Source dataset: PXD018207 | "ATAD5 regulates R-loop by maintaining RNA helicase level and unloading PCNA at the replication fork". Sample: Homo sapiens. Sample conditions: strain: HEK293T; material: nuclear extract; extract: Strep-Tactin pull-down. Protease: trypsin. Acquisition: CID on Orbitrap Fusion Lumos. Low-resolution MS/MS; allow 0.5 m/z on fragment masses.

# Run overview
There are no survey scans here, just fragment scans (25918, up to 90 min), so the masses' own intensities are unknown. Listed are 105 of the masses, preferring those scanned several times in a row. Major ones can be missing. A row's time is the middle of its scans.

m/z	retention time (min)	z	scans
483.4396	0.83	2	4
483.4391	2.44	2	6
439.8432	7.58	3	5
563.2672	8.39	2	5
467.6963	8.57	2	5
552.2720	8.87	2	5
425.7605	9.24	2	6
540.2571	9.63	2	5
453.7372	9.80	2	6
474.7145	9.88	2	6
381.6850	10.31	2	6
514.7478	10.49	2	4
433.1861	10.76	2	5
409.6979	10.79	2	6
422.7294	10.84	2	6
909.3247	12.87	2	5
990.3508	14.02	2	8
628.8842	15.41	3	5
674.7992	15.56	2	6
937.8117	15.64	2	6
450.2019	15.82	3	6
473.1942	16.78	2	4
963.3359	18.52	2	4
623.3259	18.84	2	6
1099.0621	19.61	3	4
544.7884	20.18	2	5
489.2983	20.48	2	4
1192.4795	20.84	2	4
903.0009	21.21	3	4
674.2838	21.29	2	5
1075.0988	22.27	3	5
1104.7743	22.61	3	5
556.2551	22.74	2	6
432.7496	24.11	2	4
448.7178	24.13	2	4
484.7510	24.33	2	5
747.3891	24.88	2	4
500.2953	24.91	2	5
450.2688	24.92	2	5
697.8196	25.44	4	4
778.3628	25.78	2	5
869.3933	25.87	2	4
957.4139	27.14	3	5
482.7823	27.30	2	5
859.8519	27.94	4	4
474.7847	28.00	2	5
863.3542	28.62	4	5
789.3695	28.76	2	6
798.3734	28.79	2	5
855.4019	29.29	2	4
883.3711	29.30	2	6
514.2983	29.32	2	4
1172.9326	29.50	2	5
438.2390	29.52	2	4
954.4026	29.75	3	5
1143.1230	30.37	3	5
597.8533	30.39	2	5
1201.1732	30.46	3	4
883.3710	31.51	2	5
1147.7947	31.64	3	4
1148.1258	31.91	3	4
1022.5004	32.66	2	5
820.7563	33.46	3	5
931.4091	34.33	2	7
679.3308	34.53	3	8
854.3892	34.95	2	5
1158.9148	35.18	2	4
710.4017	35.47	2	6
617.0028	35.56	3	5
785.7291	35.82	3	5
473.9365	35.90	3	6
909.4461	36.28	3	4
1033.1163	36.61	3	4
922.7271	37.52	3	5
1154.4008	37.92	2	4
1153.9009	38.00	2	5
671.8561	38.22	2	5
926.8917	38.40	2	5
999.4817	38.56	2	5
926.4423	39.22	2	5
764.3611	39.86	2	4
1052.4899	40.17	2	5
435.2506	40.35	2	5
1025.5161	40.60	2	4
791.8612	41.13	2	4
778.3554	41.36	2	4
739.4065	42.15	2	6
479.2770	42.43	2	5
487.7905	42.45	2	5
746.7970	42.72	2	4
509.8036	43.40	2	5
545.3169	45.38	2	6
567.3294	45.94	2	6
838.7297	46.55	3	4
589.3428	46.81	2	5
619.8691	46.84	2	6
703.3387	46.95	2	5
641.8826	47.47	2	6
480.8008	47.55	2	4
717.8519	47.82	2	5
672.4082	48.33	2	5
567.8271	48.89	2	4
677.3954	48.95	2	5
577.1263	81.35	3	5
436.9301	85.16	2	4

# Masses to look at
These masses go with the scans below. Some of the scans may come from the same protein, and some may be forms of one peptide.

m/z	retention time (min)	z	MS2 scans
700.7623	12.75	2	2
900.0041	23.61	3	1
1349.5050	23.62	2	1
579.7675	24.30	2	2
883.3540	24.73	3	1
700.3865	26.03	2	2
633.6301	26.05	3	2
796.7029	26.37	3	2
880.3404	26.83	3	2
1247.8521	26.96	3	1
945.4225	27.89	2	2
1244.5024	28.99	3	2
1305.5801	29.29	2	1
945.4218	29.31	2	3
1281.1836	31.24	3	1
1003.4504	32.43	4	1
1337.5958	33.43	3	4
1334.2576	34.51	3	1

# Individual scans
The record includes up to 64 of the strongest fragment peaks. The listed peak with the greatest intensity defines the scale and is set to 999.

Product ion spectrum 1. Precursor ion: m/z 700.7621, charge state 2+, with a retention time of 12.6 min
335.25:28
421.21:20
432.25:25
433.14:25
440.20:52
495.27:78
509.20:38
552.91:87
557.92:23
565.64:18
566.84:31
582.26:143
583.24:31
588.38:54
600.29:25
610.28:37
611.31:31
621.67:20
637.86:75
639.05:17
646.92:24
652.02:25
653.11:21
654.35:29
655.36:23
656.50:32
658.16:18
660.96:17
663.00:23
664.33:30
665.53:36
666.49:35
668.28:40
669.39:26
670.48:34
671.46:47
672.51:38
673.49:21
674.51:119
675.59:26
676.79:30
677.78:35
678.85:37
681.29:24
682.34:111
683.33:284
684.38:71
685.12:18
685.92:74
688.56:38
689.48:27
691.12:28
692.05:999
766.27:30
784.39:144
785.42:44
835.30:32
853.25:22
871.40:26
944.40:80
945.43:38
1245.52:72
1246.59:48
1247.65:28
Peak annotations: 335.25 y2 +C[+57.0215]R; 495.27 y3 +C[+57.0215]; 582.26 y4 +S; 683.33 y5 +T; 784.39 y6 +T; 944.40 y7 +C[+57.0215]; 552.91 y8²⁺ +C[+57.0215]; 766.27 y6-H2O; 440.20 b4-NH3; 600.29 b5-NH3; 692.05 prec-H2O²⁺; 583.24 y4 M+1; 684.38 y5 M+1; 785.42 y6 M+1; 945.43 y7 M+1
Proposed sequence: QPAC[+57.0215]C[+57.0215]TTSC[+57.0215]C[+57.0215]R (0.99)

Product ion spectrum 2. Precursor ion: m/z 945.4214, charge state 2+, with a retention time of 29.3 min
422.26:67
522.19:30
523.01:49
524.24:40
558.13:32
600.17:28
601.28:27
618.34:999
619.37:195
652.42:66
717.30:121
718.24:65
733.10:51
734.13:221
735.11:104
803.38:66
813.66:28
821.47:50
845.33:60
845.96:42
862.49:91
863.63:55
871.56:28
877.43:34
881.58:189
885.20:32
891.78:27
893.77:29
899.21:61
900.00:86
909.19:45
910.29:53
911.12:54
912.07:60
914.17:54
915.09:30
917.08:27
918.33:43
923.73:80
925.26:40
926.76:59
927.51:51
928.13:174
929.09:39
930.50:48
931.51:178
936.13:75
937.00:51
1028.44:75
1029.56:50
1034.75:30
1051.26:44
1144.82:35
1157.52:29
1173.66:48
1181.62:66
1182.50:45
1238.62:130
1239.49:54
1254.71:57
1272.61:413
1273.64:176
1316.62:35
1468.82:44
Peak annotations: 422.26 y3 +C[+57.0215]SR; 618.34 y5 +PV; 717.30 y6 +V; 877.43 y7 +C[+57.0215]; 1028.44 y8 +C[+47.9847]; 1238.62 y10 +PI; 524.24 b4; 652.42 b5 +K; 862.49 b7 +PI; 1173.66 b9 +C[+47.9847]C[+57.0215]; 1272.61 b10 +V; 1468.82 b12 +PV; 619.37 y5 M+1; 718.24 y6 M+1; 863.63 b7 M+1; 1029.56 y8 M+1; 1239.49 y10 M+1; 1273.64 b10 M+1
Proposed sequence: TVYC[+57.0215]KPIC[+47.9847]C[+57.0215]VPVC[+57.0215]SR (0.90)

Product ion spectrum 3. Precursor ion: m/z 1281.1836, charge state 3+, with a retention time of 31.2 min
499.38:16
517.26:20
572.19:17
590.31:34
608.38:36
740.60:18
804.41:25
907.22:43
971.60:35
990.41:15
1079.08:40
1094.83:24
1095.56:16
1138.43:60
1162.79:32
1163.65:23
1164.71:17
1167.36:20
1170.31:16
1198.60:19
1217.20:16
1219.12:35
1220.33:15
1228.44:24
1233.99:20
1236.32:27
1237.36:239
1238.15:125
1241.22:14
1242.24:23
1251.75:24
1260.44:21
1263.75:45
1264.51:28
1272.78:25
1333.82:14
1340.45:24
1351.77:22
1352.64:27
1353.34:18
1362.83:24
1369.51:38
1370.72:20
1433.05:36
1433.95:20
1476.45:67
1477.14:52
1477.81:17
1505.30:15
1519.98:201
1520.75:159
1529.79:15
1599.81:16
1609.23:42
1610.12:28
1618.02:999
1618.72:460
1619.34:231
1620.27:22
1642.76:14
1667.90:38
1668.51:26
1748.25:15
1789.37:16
Peak annotations: 1237.36 y21²⁺; 1272.78 y22²⁺ +A; 1352.64 y23²⁺ +C[+57.0215]; 1476.45 y25²⁺ +SC[+57.0215]; 1519.98 y26²⁺ +S; 1618.02 y28²⁺ +PV; 1079.08 y28³⁺; 608.38 b5; 804.41 b7 +PV; 1138.43 b10 +SSC[+57.0215]; 1369.51 b12 +C[+57.0215]A; 1340.45 b23²⁺; 1263.75 y22-H2O²⁺; 590.31 b5-H2O
Proposed sequence: STC[+57.0215]C[+57.0215]VPVSSC[+57.0215]C[+57.0215]APTSSC[+57.0215]QSSC[+57.0215]C[+57.0215]RPASC[+57.0215]VSLLC[+57.0215]R (0.90)

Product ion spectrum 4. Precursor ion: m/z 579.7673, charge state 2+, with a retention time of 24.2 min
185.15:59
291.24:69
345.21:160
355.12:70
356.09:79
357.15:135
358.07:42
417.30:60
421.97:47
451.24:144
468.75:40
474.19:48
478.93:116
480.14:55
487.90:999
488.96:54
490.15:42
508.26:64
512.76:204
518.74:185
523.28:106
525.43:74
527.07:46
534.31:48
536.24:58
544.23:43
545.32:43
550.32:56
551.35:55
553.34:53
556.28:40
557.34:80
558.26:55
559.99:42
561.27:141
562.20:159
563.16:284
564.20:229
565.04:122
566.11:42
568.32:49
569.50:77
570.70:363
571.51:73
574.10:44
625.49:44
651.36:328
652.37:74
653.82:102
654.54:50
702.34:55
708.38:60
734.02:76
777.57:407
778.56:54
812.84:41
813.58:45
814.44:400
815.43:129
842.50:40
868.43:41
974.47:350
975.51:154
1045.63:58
Peak annotations: 291.24 y3 +SGK; 451.24 y4 +C[+57.0215]; 651.36 y6 +SL; 814.44 y7 +Y; 974.47 y8 +C[+57.0215]; 487.90 y8²⁺; 1045.63 y9 +A; 523.28 y9²⁺; 185.15 b2 +LA; 345.21 b3 +C[+57.0215]; 508.26 b4 +Y; 708.38 b6 +SL; 868.43 b7 +C[+57.0215]; 478.93 y8-H2O²⁺; 570.70 prec-H2O²⁺; 652.37 y6 M+1; 815.43 y7 M+1; 975.51 y8 M+1
Proposed sequence: LAC[+57.0215]YSLC[+57.0215]SGK (0.99)

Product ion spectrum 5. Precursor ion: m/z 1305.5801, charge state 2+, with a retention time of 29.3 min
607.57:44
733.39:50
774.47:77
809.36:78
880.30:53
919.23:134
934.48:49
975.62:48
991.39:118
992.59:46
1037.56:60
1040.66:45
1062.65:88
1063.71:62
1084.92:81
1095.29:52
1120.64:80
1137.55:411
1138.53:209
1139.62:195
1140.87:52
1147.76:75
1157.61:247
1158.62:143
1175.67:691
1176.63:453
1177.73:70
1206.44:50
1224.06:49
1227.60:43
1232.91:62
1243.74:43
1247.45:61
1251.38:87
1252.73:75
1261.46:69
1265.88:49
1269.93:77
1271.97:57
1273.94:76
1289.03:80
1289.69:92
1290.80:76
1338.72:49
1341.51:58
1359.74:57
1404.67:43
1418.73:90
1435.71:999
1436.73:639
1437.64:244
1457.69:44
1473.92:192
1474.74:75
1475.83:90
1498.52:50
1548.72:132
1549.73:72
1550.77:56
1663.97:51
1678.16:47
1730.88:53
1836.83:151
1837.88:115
Peak annotations: 809.36 y7; 1137.55 y10 +PC[+57.0215]A; 1338.72 y12 +SN; 1435.71 y13 +P; 1548.72 y14 +L; 1836.83 y16 +C[+57.0215]K; 919.23 y16²⁺; 1084.92 y19²⁺ +SED; 774.47 b7; 934.48 b8 +C[+57.0215]; 1062.65 b9 +K; 1175.67 b10 +L; 1359.74 b12 +PS; 1473.92 b13 +N; 1730.88 b15 +PC[+57.0215]; 1418.73 y13-NH3; 1157.61 b10-H2O; 1147.76 a10; 1063.71 b9 M+1; 1138.53 y10 M+1; 1176.63 b10 M+1; 1436.73 y13 M+1; 1474.74 b13 M+1; 1549.73 y14 M+1; 1837.88 y16 M+1
Proposed sequence: SLLESEDC[+57.0215]KLPSNPC[+57.0215]ATTNAC[+57.0215]DK (0.99)

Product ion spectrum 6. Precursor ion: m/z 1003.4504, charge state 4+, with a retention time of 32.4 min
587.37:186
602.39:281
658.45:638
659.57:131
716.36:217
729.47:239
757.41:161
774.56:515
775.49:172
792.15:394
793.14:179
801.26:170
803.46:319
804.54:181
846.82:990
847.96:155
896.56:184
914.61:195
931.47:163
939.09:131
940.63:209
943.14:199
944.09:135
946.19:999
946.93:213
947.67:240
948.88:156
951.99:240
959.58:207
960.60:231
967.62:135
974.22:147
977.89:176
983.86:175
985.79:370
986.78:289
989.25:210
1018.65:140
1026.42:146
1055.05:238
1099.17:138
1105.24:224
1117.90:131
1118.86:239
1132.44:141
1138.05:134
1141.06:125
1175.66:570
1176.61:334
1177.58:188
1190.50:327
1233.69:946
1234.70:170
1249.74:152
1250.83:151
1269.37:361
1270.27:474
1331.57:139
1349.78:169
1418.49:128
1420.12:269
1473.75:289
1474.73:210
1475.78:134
Peak annotations: 602.39 y5; 716.36 y6 +N; 803.46 y7 +S; 587.37 y10²⁺ +PC[+57.0215]I; 1105.24 y20²⁺; 1269.37 y23²⁺ +PC[+57.0215]A; 846.82 y23³⁺; 946.19 y26³⁺ +PSN; 983.86 y27³⁺ +L; 774.56 b7; 1175.66 b10 +C[+57.0215]KL; 1473.75 b13 +PSN; 951.99 b17²⁺; 775.49 b7 M+1; 804.54 y7 M+1; 1176.61 b10 M+1
Proposed sequence: SLLESEDC[+57.0215]KLPSNPC[+57.0215]ATTNAC[+57.0215]DKSTGPC[+57.0215]ISNPC[+57.0215]GLR as its M+1 isotope (0.40); alternatively SLLESEDC[+57.0215]KLPSNPC[+57.0215]ATTN[+0.9840]AC[+57.0215]DKSTGPC[+57.0215]ISNPC[+57.0215]GLR (0.40)
The 1 Da shift has two readings: isotope or deamidation.

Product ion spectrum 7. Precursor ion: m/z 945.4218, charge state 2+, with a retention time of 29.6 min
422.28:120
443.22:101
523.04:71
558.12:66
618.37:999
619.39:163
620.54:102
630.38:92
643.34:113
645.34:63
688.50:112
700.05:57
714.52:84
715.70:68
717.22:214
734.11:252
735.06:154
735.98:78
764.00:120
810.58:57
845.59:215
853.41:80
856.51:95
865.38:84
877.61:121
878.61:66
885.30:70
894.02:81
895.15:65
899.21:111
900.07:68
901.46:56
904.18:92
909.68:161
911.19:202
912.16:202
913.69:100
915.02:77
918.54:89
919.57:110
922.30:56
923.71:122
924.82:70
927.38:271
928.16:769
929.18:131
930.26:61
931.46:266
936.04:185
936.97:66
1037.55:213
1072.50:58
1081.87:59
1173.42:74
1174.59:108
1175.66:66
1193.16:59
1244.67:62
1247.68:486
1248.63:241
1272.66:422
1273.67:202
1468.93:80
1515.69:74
The same precursor as scan 2 and at about the same time. A modification may sit on another residue here, which would move the fragments between the two sites. Recurring here: scan 2's b9, b10, b12, y3, y5 and y7.
Peak annotations: 422.28 y3 +C[+57.0215]SR; 618.37 y5 +PV; 877.61 y7 +C[+57.0215]V; 1037.55 y8 +C[+57.0215]; 1247.68 y10 +PI; 688.50 y11²⁺ +K; 764.00 y12²⁺ +C[+47.9847]; 845.59 y13²⁺ +Y; 643.34 b5; 853.41 b7 +PI; 1173.42 b9 +C[+57.0215]C[+57.0215]; 1272.66 b10 +V; 1468.93 b12 +PV; 1244.67 a10; 619.39 y5 M+1; 878.61 y7 M+1; 1248.63 y10 M+1; 1273.67 b10 M+1
Proposed sequence: TVYC[+47.9847]KPIC[+57.0215]C[+57.0215]VPVC[+57.0215]SR (0.90)

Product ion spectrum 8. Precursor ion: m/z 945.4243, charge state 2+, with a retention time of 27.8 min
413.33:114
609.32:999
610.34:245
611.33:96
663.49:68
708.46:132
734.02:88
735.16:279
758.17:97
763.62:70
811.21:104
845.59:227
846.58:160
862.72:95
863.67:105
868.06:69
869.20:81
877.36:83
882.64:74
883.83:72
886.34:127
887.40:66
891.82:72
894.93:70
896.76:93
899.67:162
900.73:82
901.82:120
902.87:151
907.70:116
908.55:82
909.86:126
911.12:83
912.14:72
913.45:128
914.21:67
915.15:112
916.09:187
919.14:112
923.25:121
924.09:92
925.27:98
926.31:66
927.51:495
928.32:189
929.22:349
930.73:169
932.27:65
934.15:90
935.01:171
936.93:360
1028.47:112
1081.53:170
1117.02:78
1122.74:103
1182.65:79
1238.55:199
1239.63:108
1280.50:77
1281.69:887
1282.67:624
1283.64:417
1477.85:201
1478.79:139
Peak annotations: 413.33 y3 +C[+47.9847]SR; 609.32 y5 +PV; 708.46 y6 +V; 1028.47 y8 +C[+57.0215]C[+57.0215]; 1238.55 y10 +PI; 894.93 y14²⁺; 1182.65 b9; 1281.69 b10 +V; 1477.85 b12 +PV; 845.59 y13²⁺ or b7-NH3; 610.34 y5 M+1; 1239.63 y10 M+1; 1282.67 b10 M+1; 1478.79 b12 M+1
Proposed sequence: TVYC[+57.0215]KPIC[+57.0215]C[+57.0215]VPVC[+47.9847]SR (0.85)

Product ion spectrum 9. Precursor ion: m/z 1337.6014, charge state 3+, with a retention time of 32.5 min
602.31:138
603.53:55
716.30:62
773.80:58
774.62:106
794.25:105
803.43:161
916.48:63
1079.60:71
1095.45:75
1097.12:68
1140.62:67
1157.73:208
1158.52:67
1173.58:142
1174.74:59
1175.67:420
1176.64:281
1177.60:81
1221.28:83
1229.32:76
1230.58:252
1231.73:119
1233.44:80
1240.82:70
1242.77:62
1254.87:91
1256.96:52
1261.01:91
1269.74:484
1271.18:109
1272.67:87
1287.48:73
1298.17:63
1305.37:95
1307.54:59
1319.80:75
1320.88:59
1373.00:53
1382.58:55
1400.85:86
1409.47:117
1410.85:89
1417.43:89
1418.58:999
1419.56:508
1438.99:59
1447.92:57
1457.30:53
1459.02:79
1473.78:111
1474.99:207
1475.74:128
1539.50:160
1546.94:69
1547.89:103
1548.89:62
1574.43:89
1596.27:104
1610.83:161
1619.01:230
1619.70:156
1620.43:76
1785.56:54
Peak annotations: 602.31 y5; 716.30 y6 +N; 803.43 y7 +S; 916.48 y8 +I; 1173.58 y10 +PC[+57.0215]; 1230.58 y11 +G; 1221.28 y22²⁺; 1269.74 y23²⁺ +P; 1474.99 y27²⁺; 1619.70 y29²⁺ +C[+57.0215]K; 1271.18 y34³⁺; 1272.67 b11; 1473.78 b13 +SN; 1095.45 b20²⁺; 1410.85 b26-H2O²⁺; 1175.67 b21²⁺ or b10; 1233.44 y33³⁺ or b22²⁺; 1418.58 y26²⁺ or y13; 1539.50 y28²⁺ or b28-H2O²⁺; 1174.74 y10 M+1; 1231.73 y11 M+1
Proposed sequence: SLLESEDC[+57.0215]KLPSNPC[+57.0215]ATTN[+0.9840]AC[+57.0215]DKSTGPC[+57.0215]ISNPC[+57.0215]GLR (0.60); alternatively SLLESEDC[+57.0215]KLPSNPC[+57.0215]ATTNAC[+57.0215]DKSTGPC[+57.0215]ISNPC[+57.0215]GLR as its M+1 isotope (0.15)
The 1 Da shift has two readings: isotope or deamidation.

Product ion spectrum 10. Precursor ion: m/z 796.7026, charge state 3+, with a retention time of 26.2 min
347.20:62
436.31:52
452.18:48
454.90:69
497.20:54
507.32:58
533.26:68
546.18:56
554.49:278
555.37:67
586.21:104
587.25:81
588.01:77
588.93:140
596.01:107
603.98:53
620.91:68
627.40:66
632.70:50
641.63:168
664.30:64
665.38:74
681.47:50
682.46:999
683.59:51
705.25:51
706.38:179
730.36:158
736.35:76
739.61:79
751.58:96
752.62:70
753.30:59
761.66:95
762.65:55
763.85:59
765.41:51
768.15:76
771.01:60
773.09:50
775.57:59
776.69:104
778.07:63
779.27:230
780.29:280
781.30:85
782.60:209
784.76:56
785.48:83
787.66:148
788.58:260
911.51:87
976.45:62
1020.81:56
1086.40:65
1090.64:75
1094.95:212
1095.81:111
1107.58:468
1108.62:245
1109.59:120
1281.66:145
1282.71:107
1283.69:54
Peak annotations: 436.31 y4; 507.32 y5 +A; 664.30 y6 +R[+0.9840]; 751.58 y7 +S; 911.51 y8 +C[+57.0215]; 554.49 y10²⁺ +PV; 603.98 y11²⁺ +V; 763.85 y13²⁺ +C[+57.0215]C[+57.0215]; 1094.95 y18²⁺; 1281.66 b10; 641.63 b10²⁺; 739.61 b12²⁺ +PV; 1020.81 b17²⁺; 730.36 y18³⁺ or b12-H2O²⁺; 1107.58 y10 or b19²⁺; 1282.71 b10 M+1
Proposed sequence: TVYC[+57.0215]KPIC[+57.0215]C[+57.0215]VPVC[+57.0215]SR[+0.9840]ASSSR (0.90)

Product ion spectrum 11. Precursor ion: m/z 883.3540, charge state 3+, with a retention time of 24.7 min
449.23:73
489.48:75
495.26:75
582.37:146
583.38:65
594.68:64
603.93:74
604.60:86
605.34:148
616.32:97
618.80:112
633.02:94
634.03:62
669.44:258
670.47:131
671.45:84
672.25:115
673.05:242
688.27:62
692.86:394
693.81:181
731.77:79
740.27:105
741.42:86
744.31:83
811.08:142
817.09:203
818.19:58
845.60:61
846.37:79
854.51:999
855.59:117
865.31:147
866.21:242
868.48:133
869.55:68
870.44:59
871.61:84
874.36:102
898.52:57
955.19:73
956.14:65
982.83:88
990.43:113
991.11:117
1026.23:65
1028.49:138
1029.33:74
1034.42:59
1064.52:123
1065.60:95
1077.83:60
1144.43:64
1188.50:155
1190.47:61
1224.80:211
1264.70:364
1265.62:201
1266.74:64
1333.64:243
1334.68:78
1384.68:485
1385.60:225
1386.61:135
Peak annotations: 495.26 y3 +C[+57.0215]C[+57.0215]R; 582.37 y4 +S; 669.44 y5 +S; 740.27 y6 +A; 868.48 y8 +GA; 1028.49 y9 +C[+57.0215]; 1188.50 y10 +C[+57.0215]; 1384.68 y12 +PV; 692.86 y12²⁺; 1064.52 y18²⁺; 1224.80 y20²⁺ +C[+57.0215]C[+57.0215]; 817.09 y20³⁺; 845.60 b7; 1264.70 b10 +C[+57.0215]C[+57.0215]V; 633.02 b10²⁺; 811.08 b13²⁺ +PVC[+57.0215]; 955.19 b16²⁺ +C[+57.0215]GA; 990.43 b17²⁺ +A; 1077.83 b19²⁺ +SS; 670.47 y5 M+1; 869.55 y8 M+1; 1029.33 y9 M+1; 1265.62 b10 M+1; 1385.60 y12 M+1
Proposed sequence: TVC[+57.0215]C[+57.0215]KPVC[+57.0215]C[+57.0215]VPVC[+57.0215]C[+57.0215]GAASSC[+57.0215]C[+57.0215]R (0.99)

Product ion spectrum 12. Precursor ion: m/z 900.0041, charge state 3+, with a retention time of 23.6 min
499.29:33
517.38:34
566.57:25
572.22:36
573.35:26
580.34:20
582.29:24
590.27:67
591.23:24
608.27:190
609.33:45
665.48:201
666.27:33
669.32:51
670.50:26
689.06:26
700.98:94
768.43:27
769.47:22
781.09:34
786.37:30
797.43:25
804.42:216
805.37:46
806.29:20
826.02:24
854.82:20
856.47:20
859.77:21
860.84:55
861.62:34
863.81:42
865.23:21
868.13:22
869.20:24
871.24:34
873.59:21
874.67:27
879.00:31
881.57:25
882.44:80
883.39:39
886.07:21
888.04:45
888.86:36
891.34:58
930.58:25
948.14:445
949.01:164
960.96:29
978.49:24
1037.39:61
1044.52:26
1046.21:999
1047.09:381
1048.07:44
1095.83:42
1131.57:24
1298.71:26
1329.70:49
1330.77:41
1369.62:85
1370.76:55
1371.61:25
Compared with scan 3, this peptide measures about 1143.54 Da lighter. Shared peaks include that scan's b5, b7 and b12. Moved by the same mass, divided by the ion's charge: scan 3's y21²⁺ to 665.48 (y11²⁺ here), y22²⁺ to 700.98 (y12²⁺ here), y26²⁺ to 948.14 (y16²⁺ here), y28²⁺ to 1046.21 (y18²⁺ here).
Peak annotations: 582.29 y4; 669.32 y5 +S; 797.43 y6 +Q; 1044.52 y8 +SC[+57.0215]; 1131.57 y9 +S; 1329.70 y11 +PT; 665.48 y11²⁺; 700.98 y12²⁺ +A; 860.84 y14²⁺ +C[+57.0215]C[+57.0215]; 948.14 y16²⁺ +SS; 1046.21 y18²⁺ +PV; 608.27 b5; 804.42 b7 +PV; 891.34 b8 +S; 978.49 b9 +S; 1369.62 b12 +C[+57.0215]C[+57.0215]A; 590.27 b5-H2O; 786.37 b7-H2O; 591.23 b5-H2O M+1; 609.33 b5 M+1; 670.50 y5 M+1; 805.37 b7 M+1; 1330.77 y11 M+1; 1370.76 b12 M+1
Proposed sequence: STC[+57.0215]C[+57.0215]VPVSSC[+57.0215]C[+57.0215]APTSSC[+57.0215]QSSC[+57.0215]C[+57.0215]R (0.99)

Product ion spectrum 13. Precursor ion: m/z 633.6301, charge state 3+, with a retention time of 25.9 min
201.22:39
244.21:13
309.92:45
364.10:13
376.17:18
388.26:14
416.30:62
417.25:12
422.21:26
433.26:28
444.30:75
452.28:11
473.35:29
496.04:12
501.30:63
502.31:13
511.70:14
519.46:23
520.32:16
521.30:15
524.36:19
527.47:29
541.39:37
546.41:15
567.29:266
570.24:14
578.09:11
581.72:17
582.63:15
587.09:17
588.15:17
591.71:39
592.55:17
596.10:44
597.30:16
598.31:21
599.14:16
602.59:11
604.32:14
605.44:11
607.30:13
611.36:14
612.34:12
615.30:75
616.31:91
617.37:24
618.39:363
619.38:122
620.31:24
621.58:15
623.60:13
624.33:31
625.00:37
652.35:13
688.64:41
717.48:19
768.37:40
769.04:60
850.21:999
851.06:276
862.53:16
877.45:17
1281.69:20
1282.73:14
Relative to scan 8, the neutral mass is about 9.03 Da heavier. The peaks in common include scan 8's b10. Shifted by that mass: scan 8's y3 to 422.21, y5 to 618.39.
Peak annotations: 422.21 y3 +C[+57.0215]SR; 618.39 y5 +PV; 309.92 y5²⁺; 519.46 y8²⁺ +C[+57.0215]C[+57.0215]V; 688.64 y11²⁺ +KPI; 768.37 y12²⁺ +C[+57.0215]; 850.21 y13²⁺ +Y; 201.22 b2 +TV; 591.71 b9²⁺; 1281.69 b10 +V; 619.38 y5 M+1; 1282.73 b10 M+1
Proposed sequence: TVYC[+57.0215]KPIC[+57.0215]C[+57.0215]VPVC[+57.0215]SR (0.99)

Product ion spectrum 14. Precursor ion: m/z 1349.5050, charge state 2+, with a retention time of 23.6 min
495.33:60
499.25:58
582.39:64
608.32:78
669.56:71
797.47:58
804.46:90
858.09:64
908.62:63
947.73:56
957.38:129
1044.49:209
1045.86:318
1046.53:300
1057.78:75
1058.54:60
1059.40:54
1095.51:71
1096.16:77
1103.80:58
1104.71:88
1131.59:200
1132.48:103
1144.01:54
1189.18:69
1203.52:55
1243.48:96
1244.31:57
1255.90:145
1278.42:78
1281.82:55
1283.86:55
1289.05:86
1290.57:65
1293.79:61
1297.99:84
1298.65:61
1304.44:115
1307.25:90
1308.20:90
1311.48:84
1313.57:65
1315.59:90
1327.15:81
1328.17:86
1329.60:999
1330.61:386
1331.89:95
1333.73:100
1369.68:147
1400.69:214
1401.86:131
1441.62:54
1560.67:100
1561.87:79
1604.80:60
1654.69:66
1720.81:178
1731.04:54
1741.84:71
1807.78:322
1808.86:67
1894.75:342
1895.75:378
Same neutral mass as scan 12, at another charge and at about the same time. Shared peaks include that scan's b12, y4, y5, y6, y8, y9, y11 and y18²⁺.
Peak annotations: 495.33 y3 +C[+57.0215]C[+57.0215]R; 582.39 y4 +S; 669.56 y5 +S; 797.47 y6 +Q; 957.38 y7 +C[+57.0215]; 1044.49 y8 +S; 1131.59 y9 +S; 1329.60 y11 +PT; 1400.69 y12 +A; 1560.67 y13 +C[+57.0215]; 1720.81 y14 +C[+57.0215]; 1807.78 y15 +S; 1894.75 y16 +S; 1045.86 y18²⁺ +PV; 1095.51 y19²⁺ +V; 1255.90 y21²⁺ +C[+57.0215]C[+57.0215]; 608.32 b5; 804.46 b7 +PV; 1298.65 b11; 1369.68 b12 +A; 1654.69 b15 +PTS; 1741.84 b16 +S; 1132.48 y9 M+1; 1330.61 y11 M+1; 1401.86 y12 M+1; 1808.86 y15 M+1; 1895.75 y16 M+1
Proposed sequence: STC[+57.0215]C[+57.0215]VPVSSC[+57.0215]C[+57.0215]APTSSC[+57.0215]QSSC[+57.0215]C[+57.0215]R (0.99)

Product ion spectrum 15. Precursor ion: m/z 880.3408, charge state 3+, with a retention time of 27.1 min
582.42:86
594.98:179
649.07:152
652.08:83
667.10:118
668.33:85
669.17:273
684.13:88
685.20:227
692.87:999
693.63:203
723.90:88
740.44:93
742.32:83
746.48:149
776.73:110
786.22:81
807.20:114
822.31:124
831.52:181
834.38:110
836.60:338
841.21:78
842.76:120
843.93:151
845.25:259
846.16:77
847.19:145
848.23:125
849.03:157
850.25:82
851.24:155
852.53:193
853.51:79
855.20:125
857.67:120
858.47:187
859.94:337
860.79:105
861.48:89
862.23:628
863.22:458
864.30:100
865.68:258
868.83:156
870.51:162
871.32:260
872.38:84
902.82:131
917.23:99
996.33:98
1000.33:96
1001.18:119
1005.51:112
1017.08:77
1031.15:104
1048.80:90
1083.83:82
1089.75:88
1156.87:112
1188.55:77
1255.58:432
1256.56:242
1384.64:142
Compared with scan 11, this peptide measures about 9.04 Da lighter. Shared peaks include scan 11's b7, y4, y5, y6, y10, y12 and y12²⁺. Moved by the same mass: scan 11's b10 to 1255.58.
Peak annotations: 582.42 y4; 669.17 y5 +S; 740.44 y6 +A; 1188.55 y10; 1384.64 y12 +PV; 692.87 y12²⁺; 742.32 y13²⁺ +V; 746.48 b6; 845.25 b7 +V; 1005.51 b8 +C[+57.0215]; 1255.58 b10 +C[+47.9847]V; 846.16 b7 M+1; 1256.56 b10 M+1
Proposed sequence: TVC[+57.0215]C[+57.0215]KPVC[+57.0215]C[+47.9847]VPVC[+57.0215]C[+57.0215]GAASSC[+57.0215]C[+57.0215]R (0.90)

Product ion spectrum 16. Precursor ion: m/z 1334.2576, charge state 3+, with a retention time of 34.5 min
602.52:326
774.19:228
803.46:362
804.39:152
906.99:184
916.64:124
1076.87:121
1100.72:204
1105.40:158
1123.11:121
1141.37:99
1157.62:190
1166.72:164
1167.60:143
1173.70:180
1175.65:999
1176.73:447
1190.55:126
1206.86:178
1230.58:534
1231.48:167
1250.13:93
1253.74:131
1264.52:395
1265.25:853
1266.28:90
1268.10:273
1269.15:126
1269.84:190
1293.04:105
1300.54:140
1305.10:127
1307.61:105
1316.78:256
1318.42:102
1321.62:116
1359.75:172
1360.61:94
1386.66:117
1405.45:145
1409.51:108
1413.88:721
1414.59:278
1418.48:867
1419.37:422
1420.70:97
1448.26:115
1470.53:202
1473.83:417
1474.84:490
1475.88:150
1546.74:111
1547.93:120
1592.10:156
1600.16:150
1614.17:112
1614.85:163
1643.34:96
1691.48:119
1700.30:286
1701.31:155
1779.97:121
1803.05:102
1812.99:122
Peak annotations: 602.52 y5; 803.46 y7 +SN; 916.64 y8 +I; 1173.70 y10 +PC[+57.0215]; 1230.58 y11 +G; 1418.48 y13 +ST; 1546.74 y14 +K; 1812.99 y16 +C[+47.9847]D; 906.99 y16²⁺; 1100.72 y20²⁺; 1264.52 y23²⁺ +PC[+57.0215]A; 1321.62 y24²⁺ +N; 1413.88 y26²⁺ +PS; 1470.53 y27²⁺ +L; 1614.17 y29²⁺ +C[+57.0215]K; 1779.97 y32²⁺ +SED; 1175.65 b10; 1359.75 b12 +PS; 1473.83 b13 +N; 1414.59 b26²⁺; 1600.16 b29²⁺ +PC[+57.0215]I; 1643.34 b30²⁺ +S; 1700.30 b31²⁺ +N; 1157.62 b10-H2O; 1691.48 b31-H2O²⁺; 774.19 y14²⁺ or b7; 1076.87 y29³⁺ or y9; 804.39 y7 M+1; 1176.73 b10 M+1; 1231.48 y11 M+1; 1360.61 b12 M+1; 1419.37 y13 M+1; 1547.93 y14 M+1
Proposed sequence: SLLESEDC[+57.0215]KLPSNPC[+57.0215]ATTNAC[+47.9847]DKSTGPC[+57.0215]ISNPC[+57.0215]GLR (0.40)

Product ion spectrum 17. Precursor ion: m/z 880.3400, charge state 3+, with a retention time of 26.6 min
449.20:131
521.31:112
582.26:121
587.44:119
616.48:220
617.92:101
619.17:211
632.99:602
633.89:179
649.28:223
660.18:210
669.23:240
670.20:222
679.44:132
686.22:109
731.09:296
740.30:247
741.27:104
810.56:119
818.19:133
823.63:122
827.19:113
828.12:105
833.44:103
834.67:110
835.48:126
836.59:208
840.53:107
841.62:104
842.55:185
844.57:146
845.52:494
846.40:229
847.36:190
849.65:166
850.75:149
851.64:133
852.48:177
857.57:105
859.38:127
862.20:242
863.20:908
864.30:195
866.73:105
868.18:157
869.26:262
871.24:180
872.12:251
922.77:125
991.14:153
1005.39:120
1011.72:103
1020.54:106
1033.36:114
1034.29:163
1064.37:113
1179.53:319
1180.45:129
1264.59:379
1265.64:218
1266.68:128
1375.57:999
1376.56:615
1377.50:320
The same precursor as scan 15 and at about the same time. A modification may sit on another residue here, which would move the fragments between the two sites. Recurring here: scan 15's b7, b8, y4, y5 and y6.
Peak annotations: 582.26 y4; 669.23 y5 +S; 740.30 y6 +A; 1179.53 y10; 1375.57 y12 +PV; 818.19 y14²⁺ +C[+57.0215]V; 521.31 b4; 649.28 b5 +K; 845.52 b7 +PV; 1005.39 b8 +C[+57.0215]; 1264.59 b10 +C[+57.0215]V; 632.99 b10²⁺; 731.09 b12²⁺ +PV; 741.27 y6 M+1; 846.40 b7 M+1; 1180.45 y10 M+1; 1265.64 b10 M+1; 1376.56 y12 M+1
Proposed sequence: TVC[+57.0215]C[+57.0215]KPVC[+57.0215]C[+57.0215]VPVC[+57.0215]C[+47.9847]GAASSC[+57.0215]C[+57.0215]R (0.85)

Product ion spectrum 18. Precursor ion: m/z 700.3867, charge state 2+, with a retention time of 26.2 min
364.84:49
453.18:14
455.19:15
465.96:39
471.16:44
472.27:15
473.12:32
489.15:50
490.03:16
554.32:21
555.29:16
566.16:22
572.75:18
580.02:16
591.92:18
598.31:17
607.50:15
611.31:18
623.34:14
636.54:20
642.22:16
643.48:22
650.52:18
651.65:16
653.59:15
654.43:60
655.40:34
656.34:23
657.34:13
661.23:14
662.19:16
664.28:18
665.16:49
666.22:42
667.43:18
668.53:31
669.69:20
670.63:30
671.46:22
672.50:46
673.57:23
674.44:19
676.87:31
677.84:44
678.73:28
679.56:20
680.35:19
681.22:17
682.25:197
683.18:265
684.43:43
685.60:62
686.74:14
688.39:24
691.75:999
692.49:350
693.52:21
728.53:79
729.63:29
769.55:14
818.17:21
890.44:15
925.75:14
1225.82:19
Peak annotations: 728.53 y6; 364.84 y6²⁺; 465.96 y8²⁺ +SD; 672.50 b6; 654.43 b6-H2O; 691.75 prec-H2O²⁺; 673.57 b6 M+1; 729.63 y6 M+1
Proposed sequence: QLVESDINGLRR (0.70)

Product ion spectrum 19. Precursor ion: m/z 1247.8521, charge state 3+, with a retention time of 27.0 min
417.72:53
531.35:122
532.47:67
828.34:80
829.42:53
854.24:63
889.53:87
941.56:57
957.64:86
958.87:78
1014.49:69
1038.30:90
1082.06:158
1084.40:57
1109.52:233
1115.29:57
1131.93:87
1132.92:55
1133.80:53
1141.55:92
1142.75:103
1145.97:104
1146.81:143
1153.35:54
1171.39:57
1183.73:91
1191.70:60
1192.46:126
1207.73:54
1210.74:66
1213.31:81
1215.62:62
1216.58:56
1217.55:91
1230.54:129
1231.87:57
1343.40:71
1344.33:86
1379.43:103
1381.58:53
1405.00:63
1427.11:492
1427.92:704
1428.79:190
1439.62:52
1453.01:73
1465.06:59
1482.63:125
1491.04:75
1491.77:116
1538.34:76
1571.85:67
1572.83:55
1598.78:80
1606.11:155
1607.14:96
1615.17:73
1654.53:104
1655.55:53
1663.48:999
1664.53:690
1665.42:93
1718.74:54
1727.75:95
Peak annotations: 531.35 y4; 828.34 y6 +C[+57.0215]H; 941.56 y7 +L; 1141.55 y9 +SL; 1598.78 y14; 1038.30 y17²⁺ +C[+57.0215]C[+57.0215]R; 1131.93 y19²⁺ +TS; 1427.11 y24²⁺; 1491.04 y25²⁺ +Q; 889.53 b7; 1217.55 b10 +PAC[+57.0215]; 1207.73 b20²⁺; 1344.33 b23²⁺ +SVS; 1654.53 b28²⁺ or y28-NH3²⁺; 829.42 y6 M+1
Proposed sequence: C[+57.0215]QQPSC[+57.0215]QPAC[+57.0215]C[+57.0215]TTSC[+57.0215]C[+57.0215]RPSSSVSLLC[+57.0215]HPVC[+57.0215]R as its M+1 isotope (0.70); alternatively C[+57.0215]QQPSC[+57.0215]Q[+0.9840]PAC[+57.0215]C[+57.0215]TTSC[+57.0215]C[+57.0215]RPSSSVSLLC[+57.0215]HPVC[+57.0215]R (0.15)
The 1 Da shift has two readings: isotope or deamidation.

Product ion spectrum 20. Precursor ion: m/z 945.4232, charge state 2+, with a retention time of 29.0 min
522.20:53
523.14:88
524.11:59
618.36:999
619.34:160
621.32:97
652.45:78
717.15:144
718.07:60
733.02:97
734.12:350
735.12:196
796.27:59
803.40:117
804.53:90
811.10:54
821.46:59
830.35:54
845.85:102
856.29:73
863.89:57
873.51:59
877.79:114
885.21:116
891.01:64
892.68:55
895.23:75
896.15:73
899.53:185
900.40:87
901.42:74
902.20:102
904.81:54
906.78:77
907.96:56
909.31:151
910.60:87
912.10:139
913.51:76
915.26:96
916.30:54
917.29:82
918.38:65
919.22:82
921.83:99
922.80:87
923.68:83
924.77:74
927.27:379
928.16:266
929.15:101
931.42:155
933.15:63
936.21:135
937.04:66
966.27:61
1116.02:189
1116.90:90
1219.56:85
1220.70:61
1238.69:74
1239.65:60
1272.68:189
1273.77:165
The same precursor as scan 2 and at about the same time. Shared peaks include scan 2's b5, b10, y5 and y10.
Peak annotations: 618.36 y5; 1238.69 y10; 652.45 b5; 1272.68 b10; 619.34 y5 M+1; 1239.65 y10 M+1; 1273.77 b10 M+1
Proposed sequence: TVYC[+57.0215]KPIC[+47.9847]C[+57.0215]VPVC[+57.0215]SR (0.80)

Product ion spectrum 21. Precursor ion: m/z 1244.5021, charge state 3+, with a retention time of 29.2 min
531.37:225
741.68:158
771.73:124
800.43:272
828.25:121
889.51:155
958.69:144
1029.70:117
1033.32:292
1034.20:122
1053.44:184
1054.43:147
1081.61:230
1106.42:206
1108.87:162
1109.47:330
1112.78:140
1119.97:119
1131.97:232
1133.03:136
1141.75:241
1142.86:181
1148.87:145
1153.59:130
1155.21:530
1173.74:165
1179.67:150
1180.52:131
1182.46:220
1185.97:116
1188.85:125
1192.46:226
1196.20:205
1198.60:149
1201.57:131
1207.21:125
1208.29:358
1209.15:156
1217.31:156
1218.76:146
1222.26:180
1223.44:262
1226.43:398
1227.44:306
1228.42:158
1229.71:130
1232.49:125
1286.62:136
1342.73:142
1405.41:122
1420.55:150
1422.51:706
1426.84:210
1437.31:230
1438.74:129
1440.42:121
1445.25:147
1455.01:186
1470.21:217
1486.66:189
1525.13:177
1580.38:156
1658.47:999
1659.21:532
Peak annotations: 531.37 y4; 828.25 y6 +C[+57.0215]H; 1141.75 y9 +SLL; 1081.61 y18²⁺; 1131.97 y19²⁺ +T; 1422.51 y24²⁺; 1658.47 y28²⁺; 1148.87 y29³⁺ +Q; 889.51 b7; 1208.29 b10 +PAC[+47.9847]; 1142.86 y9 M+1; 1209.15 b10 M+1
Proposed sequence: C[+57.0215]QQPSC[+57.0215]QPAC[+47.9847]C[+57.0215]TTSC[+57.0215]C[+57.0215]RPSSSVSLLC[+57.0215]HPVC[+57.0215]R (0.35)

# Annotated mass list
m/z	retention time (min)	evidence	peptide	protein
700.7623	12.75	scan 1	QPAC[+57.0215]C[+57.0215]TTSC[+57.0215]C[+57.0215]R	KRTAP10-11 (or a close relative), a contaminant
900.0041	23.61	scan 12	STC[+57.0215]C[+57.0215]VPVSSC[+57.0215]C[+57.0215]APTSSC[+57.0215]QSSC[+57.0215]C[+57.0215]R	KRTAP10-11 (or a close relative), a contaminant
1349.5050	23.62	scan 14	STC[+57.0215]C[+57.0215]VPVSSC[+57.0215]C[+57.0215]APTSSC[+57.0215]QSSC[+57.0215]C[+57.0215]R	KRTAP10-11 (or a close relative), a contaminant
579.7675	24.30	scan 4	LAC[+57.0215]YSLC[+57.0215]SGK	KRTAP10-11 (or a close relative), a contaminant
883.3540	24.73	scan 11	TVC[+57.0215]C[+57.0215]KPVC[+57.0215]C[+57.0215]VPVC[+57.0215]C[+57.0215]GAASSC[+57.0215]C[+57.0215]R	KRTAP10-11 (or a close relative), a contaminant
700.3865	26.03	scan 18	QLVESDINGLRR (uncertain)	KRT33A (or a close relative), a contaminant, if the peptide is right
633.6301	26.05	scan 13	TVYC[+57.0215]KPIC[+57.0215]C[+57.0215]VPVC[+57.0215]SR	KRTAP10-11 (or a close relative), a contaminant
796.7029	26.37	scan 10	TVYC[+57.0215]KPIC[+57.0215]C[+57.0215]VPVC[+57.0215]SR[+0.9840]ASSSR	KRTAP10-11 (or a close relative), a contaminant
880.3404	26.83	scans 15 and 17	TVC[+57.0215]C[+57.0215]KPVC[+57.0215]C[+47.9847]VPVC[+57.0215]C[+57.0215]GAASSC[+57.0215]C[+57.0215]R	KRTAP10-11 (or a close relative), a contaminant
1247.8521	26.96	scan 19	C[+57.0215]QQPSC[+57.0215]QPAC[+57.0215]C[+57.0215]TTSC[+57.0215]C[+57.0215]RPSSSVSLLC[+57.0215]HPVC[+57.0215]R as its M+1 isotope (uncertain)	KRTAP10-11 (or a close relative), a contaminant
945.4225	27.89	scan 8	TVYC[+57.0215]KPIC[+57.0215]C[+57.0215]VPVC[+47.9847]SR	KRTAP10-11 (or a close relative), a contaminant
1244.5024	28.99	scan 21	C[+57.0215]QQPSC[+57.0215]QPAC[+47.9847]C[+57.0215]TTSC[+57.0215]C[+57.0215]RPSSSVSLLC[+57.0215]HPVC[+57.0215]R (only a guess)	KRTAP10-11 (or a close relative), a contaminant, if the peptide is right
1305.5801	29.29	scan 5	SLLESEDC[+57.0215]KLPSNPC[+57.0215]ATTNAC[+57.0215]DK	KRT33A (or a close relative), a contaminant
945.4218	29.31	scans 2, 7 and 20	TVYC[+57.0215]KPIC[+47.9847]C[+57.0215]VPVC[+57.0215]SR	KRTAP10-11 (or a close relative), a contaminant
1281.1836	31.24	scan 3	STC[+57.0215]C[+57.0215]VPVSSC[+57.0215]C[+57.0215]APTSSC[+57.0215]QSSC[+57.0215]C[+57.0215]RPASC[+57.0215]VSLLC[+57.0215]R	KRTAP10-11 (or a close relative), a contaminant
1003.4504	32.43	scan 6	SLLESEDC[+57.0215]KLPSNPC[+57.0215]ATTNAC[+57.0215]DKSTGPC[+57.0215]ISNPC[+57.0215]GLR as its M+1 isotope (uncertain)	KRT33A (or a close relative), a contaminant
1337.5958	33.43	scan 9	SLLESEDC[+57.0215]KLPSNPC[+57.0215]ATTN[+0.9840]AC[+57.0215]DKSTGPC[+57.0215]ISNPC[+57.0215]GLR (uncertain)	KRT33A (or a close relative), a contaminant, if the peptide is right
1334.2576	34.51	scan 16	SLLESEDC[+57.0215]KLPSNPC[+57.0215]ATTNAC[+47.9847]DKSTGPC[+57.0215]ISNPC[+57.0215]GLR (only a guess)	KRT33A (or a close relative), a contaminant, if the peptide is right

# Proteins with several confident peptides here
- Scans 1, 2, 3, 4, 7, 8, 10, 11, 12, 13, 14, 15, 17 and 19: 8 peptides of Keratin-associated protein 10-11 (KRTAP10-11, P60412), a common contaminant. These scans cover residues 107-128, 196-279 and 285-294 of its 298 residues. 1 of the peptides could also come from a close relative. Scans 20 and 21 may belong here too.
- Scans 5 and 6: 2 peptides of Keratin, type I cuticular Ha3-I (KRT33A, O76009), a common contaminant. These scans cover residues 358-393 of its 404 residues. Scans 9, 16 and 18 may belong here too.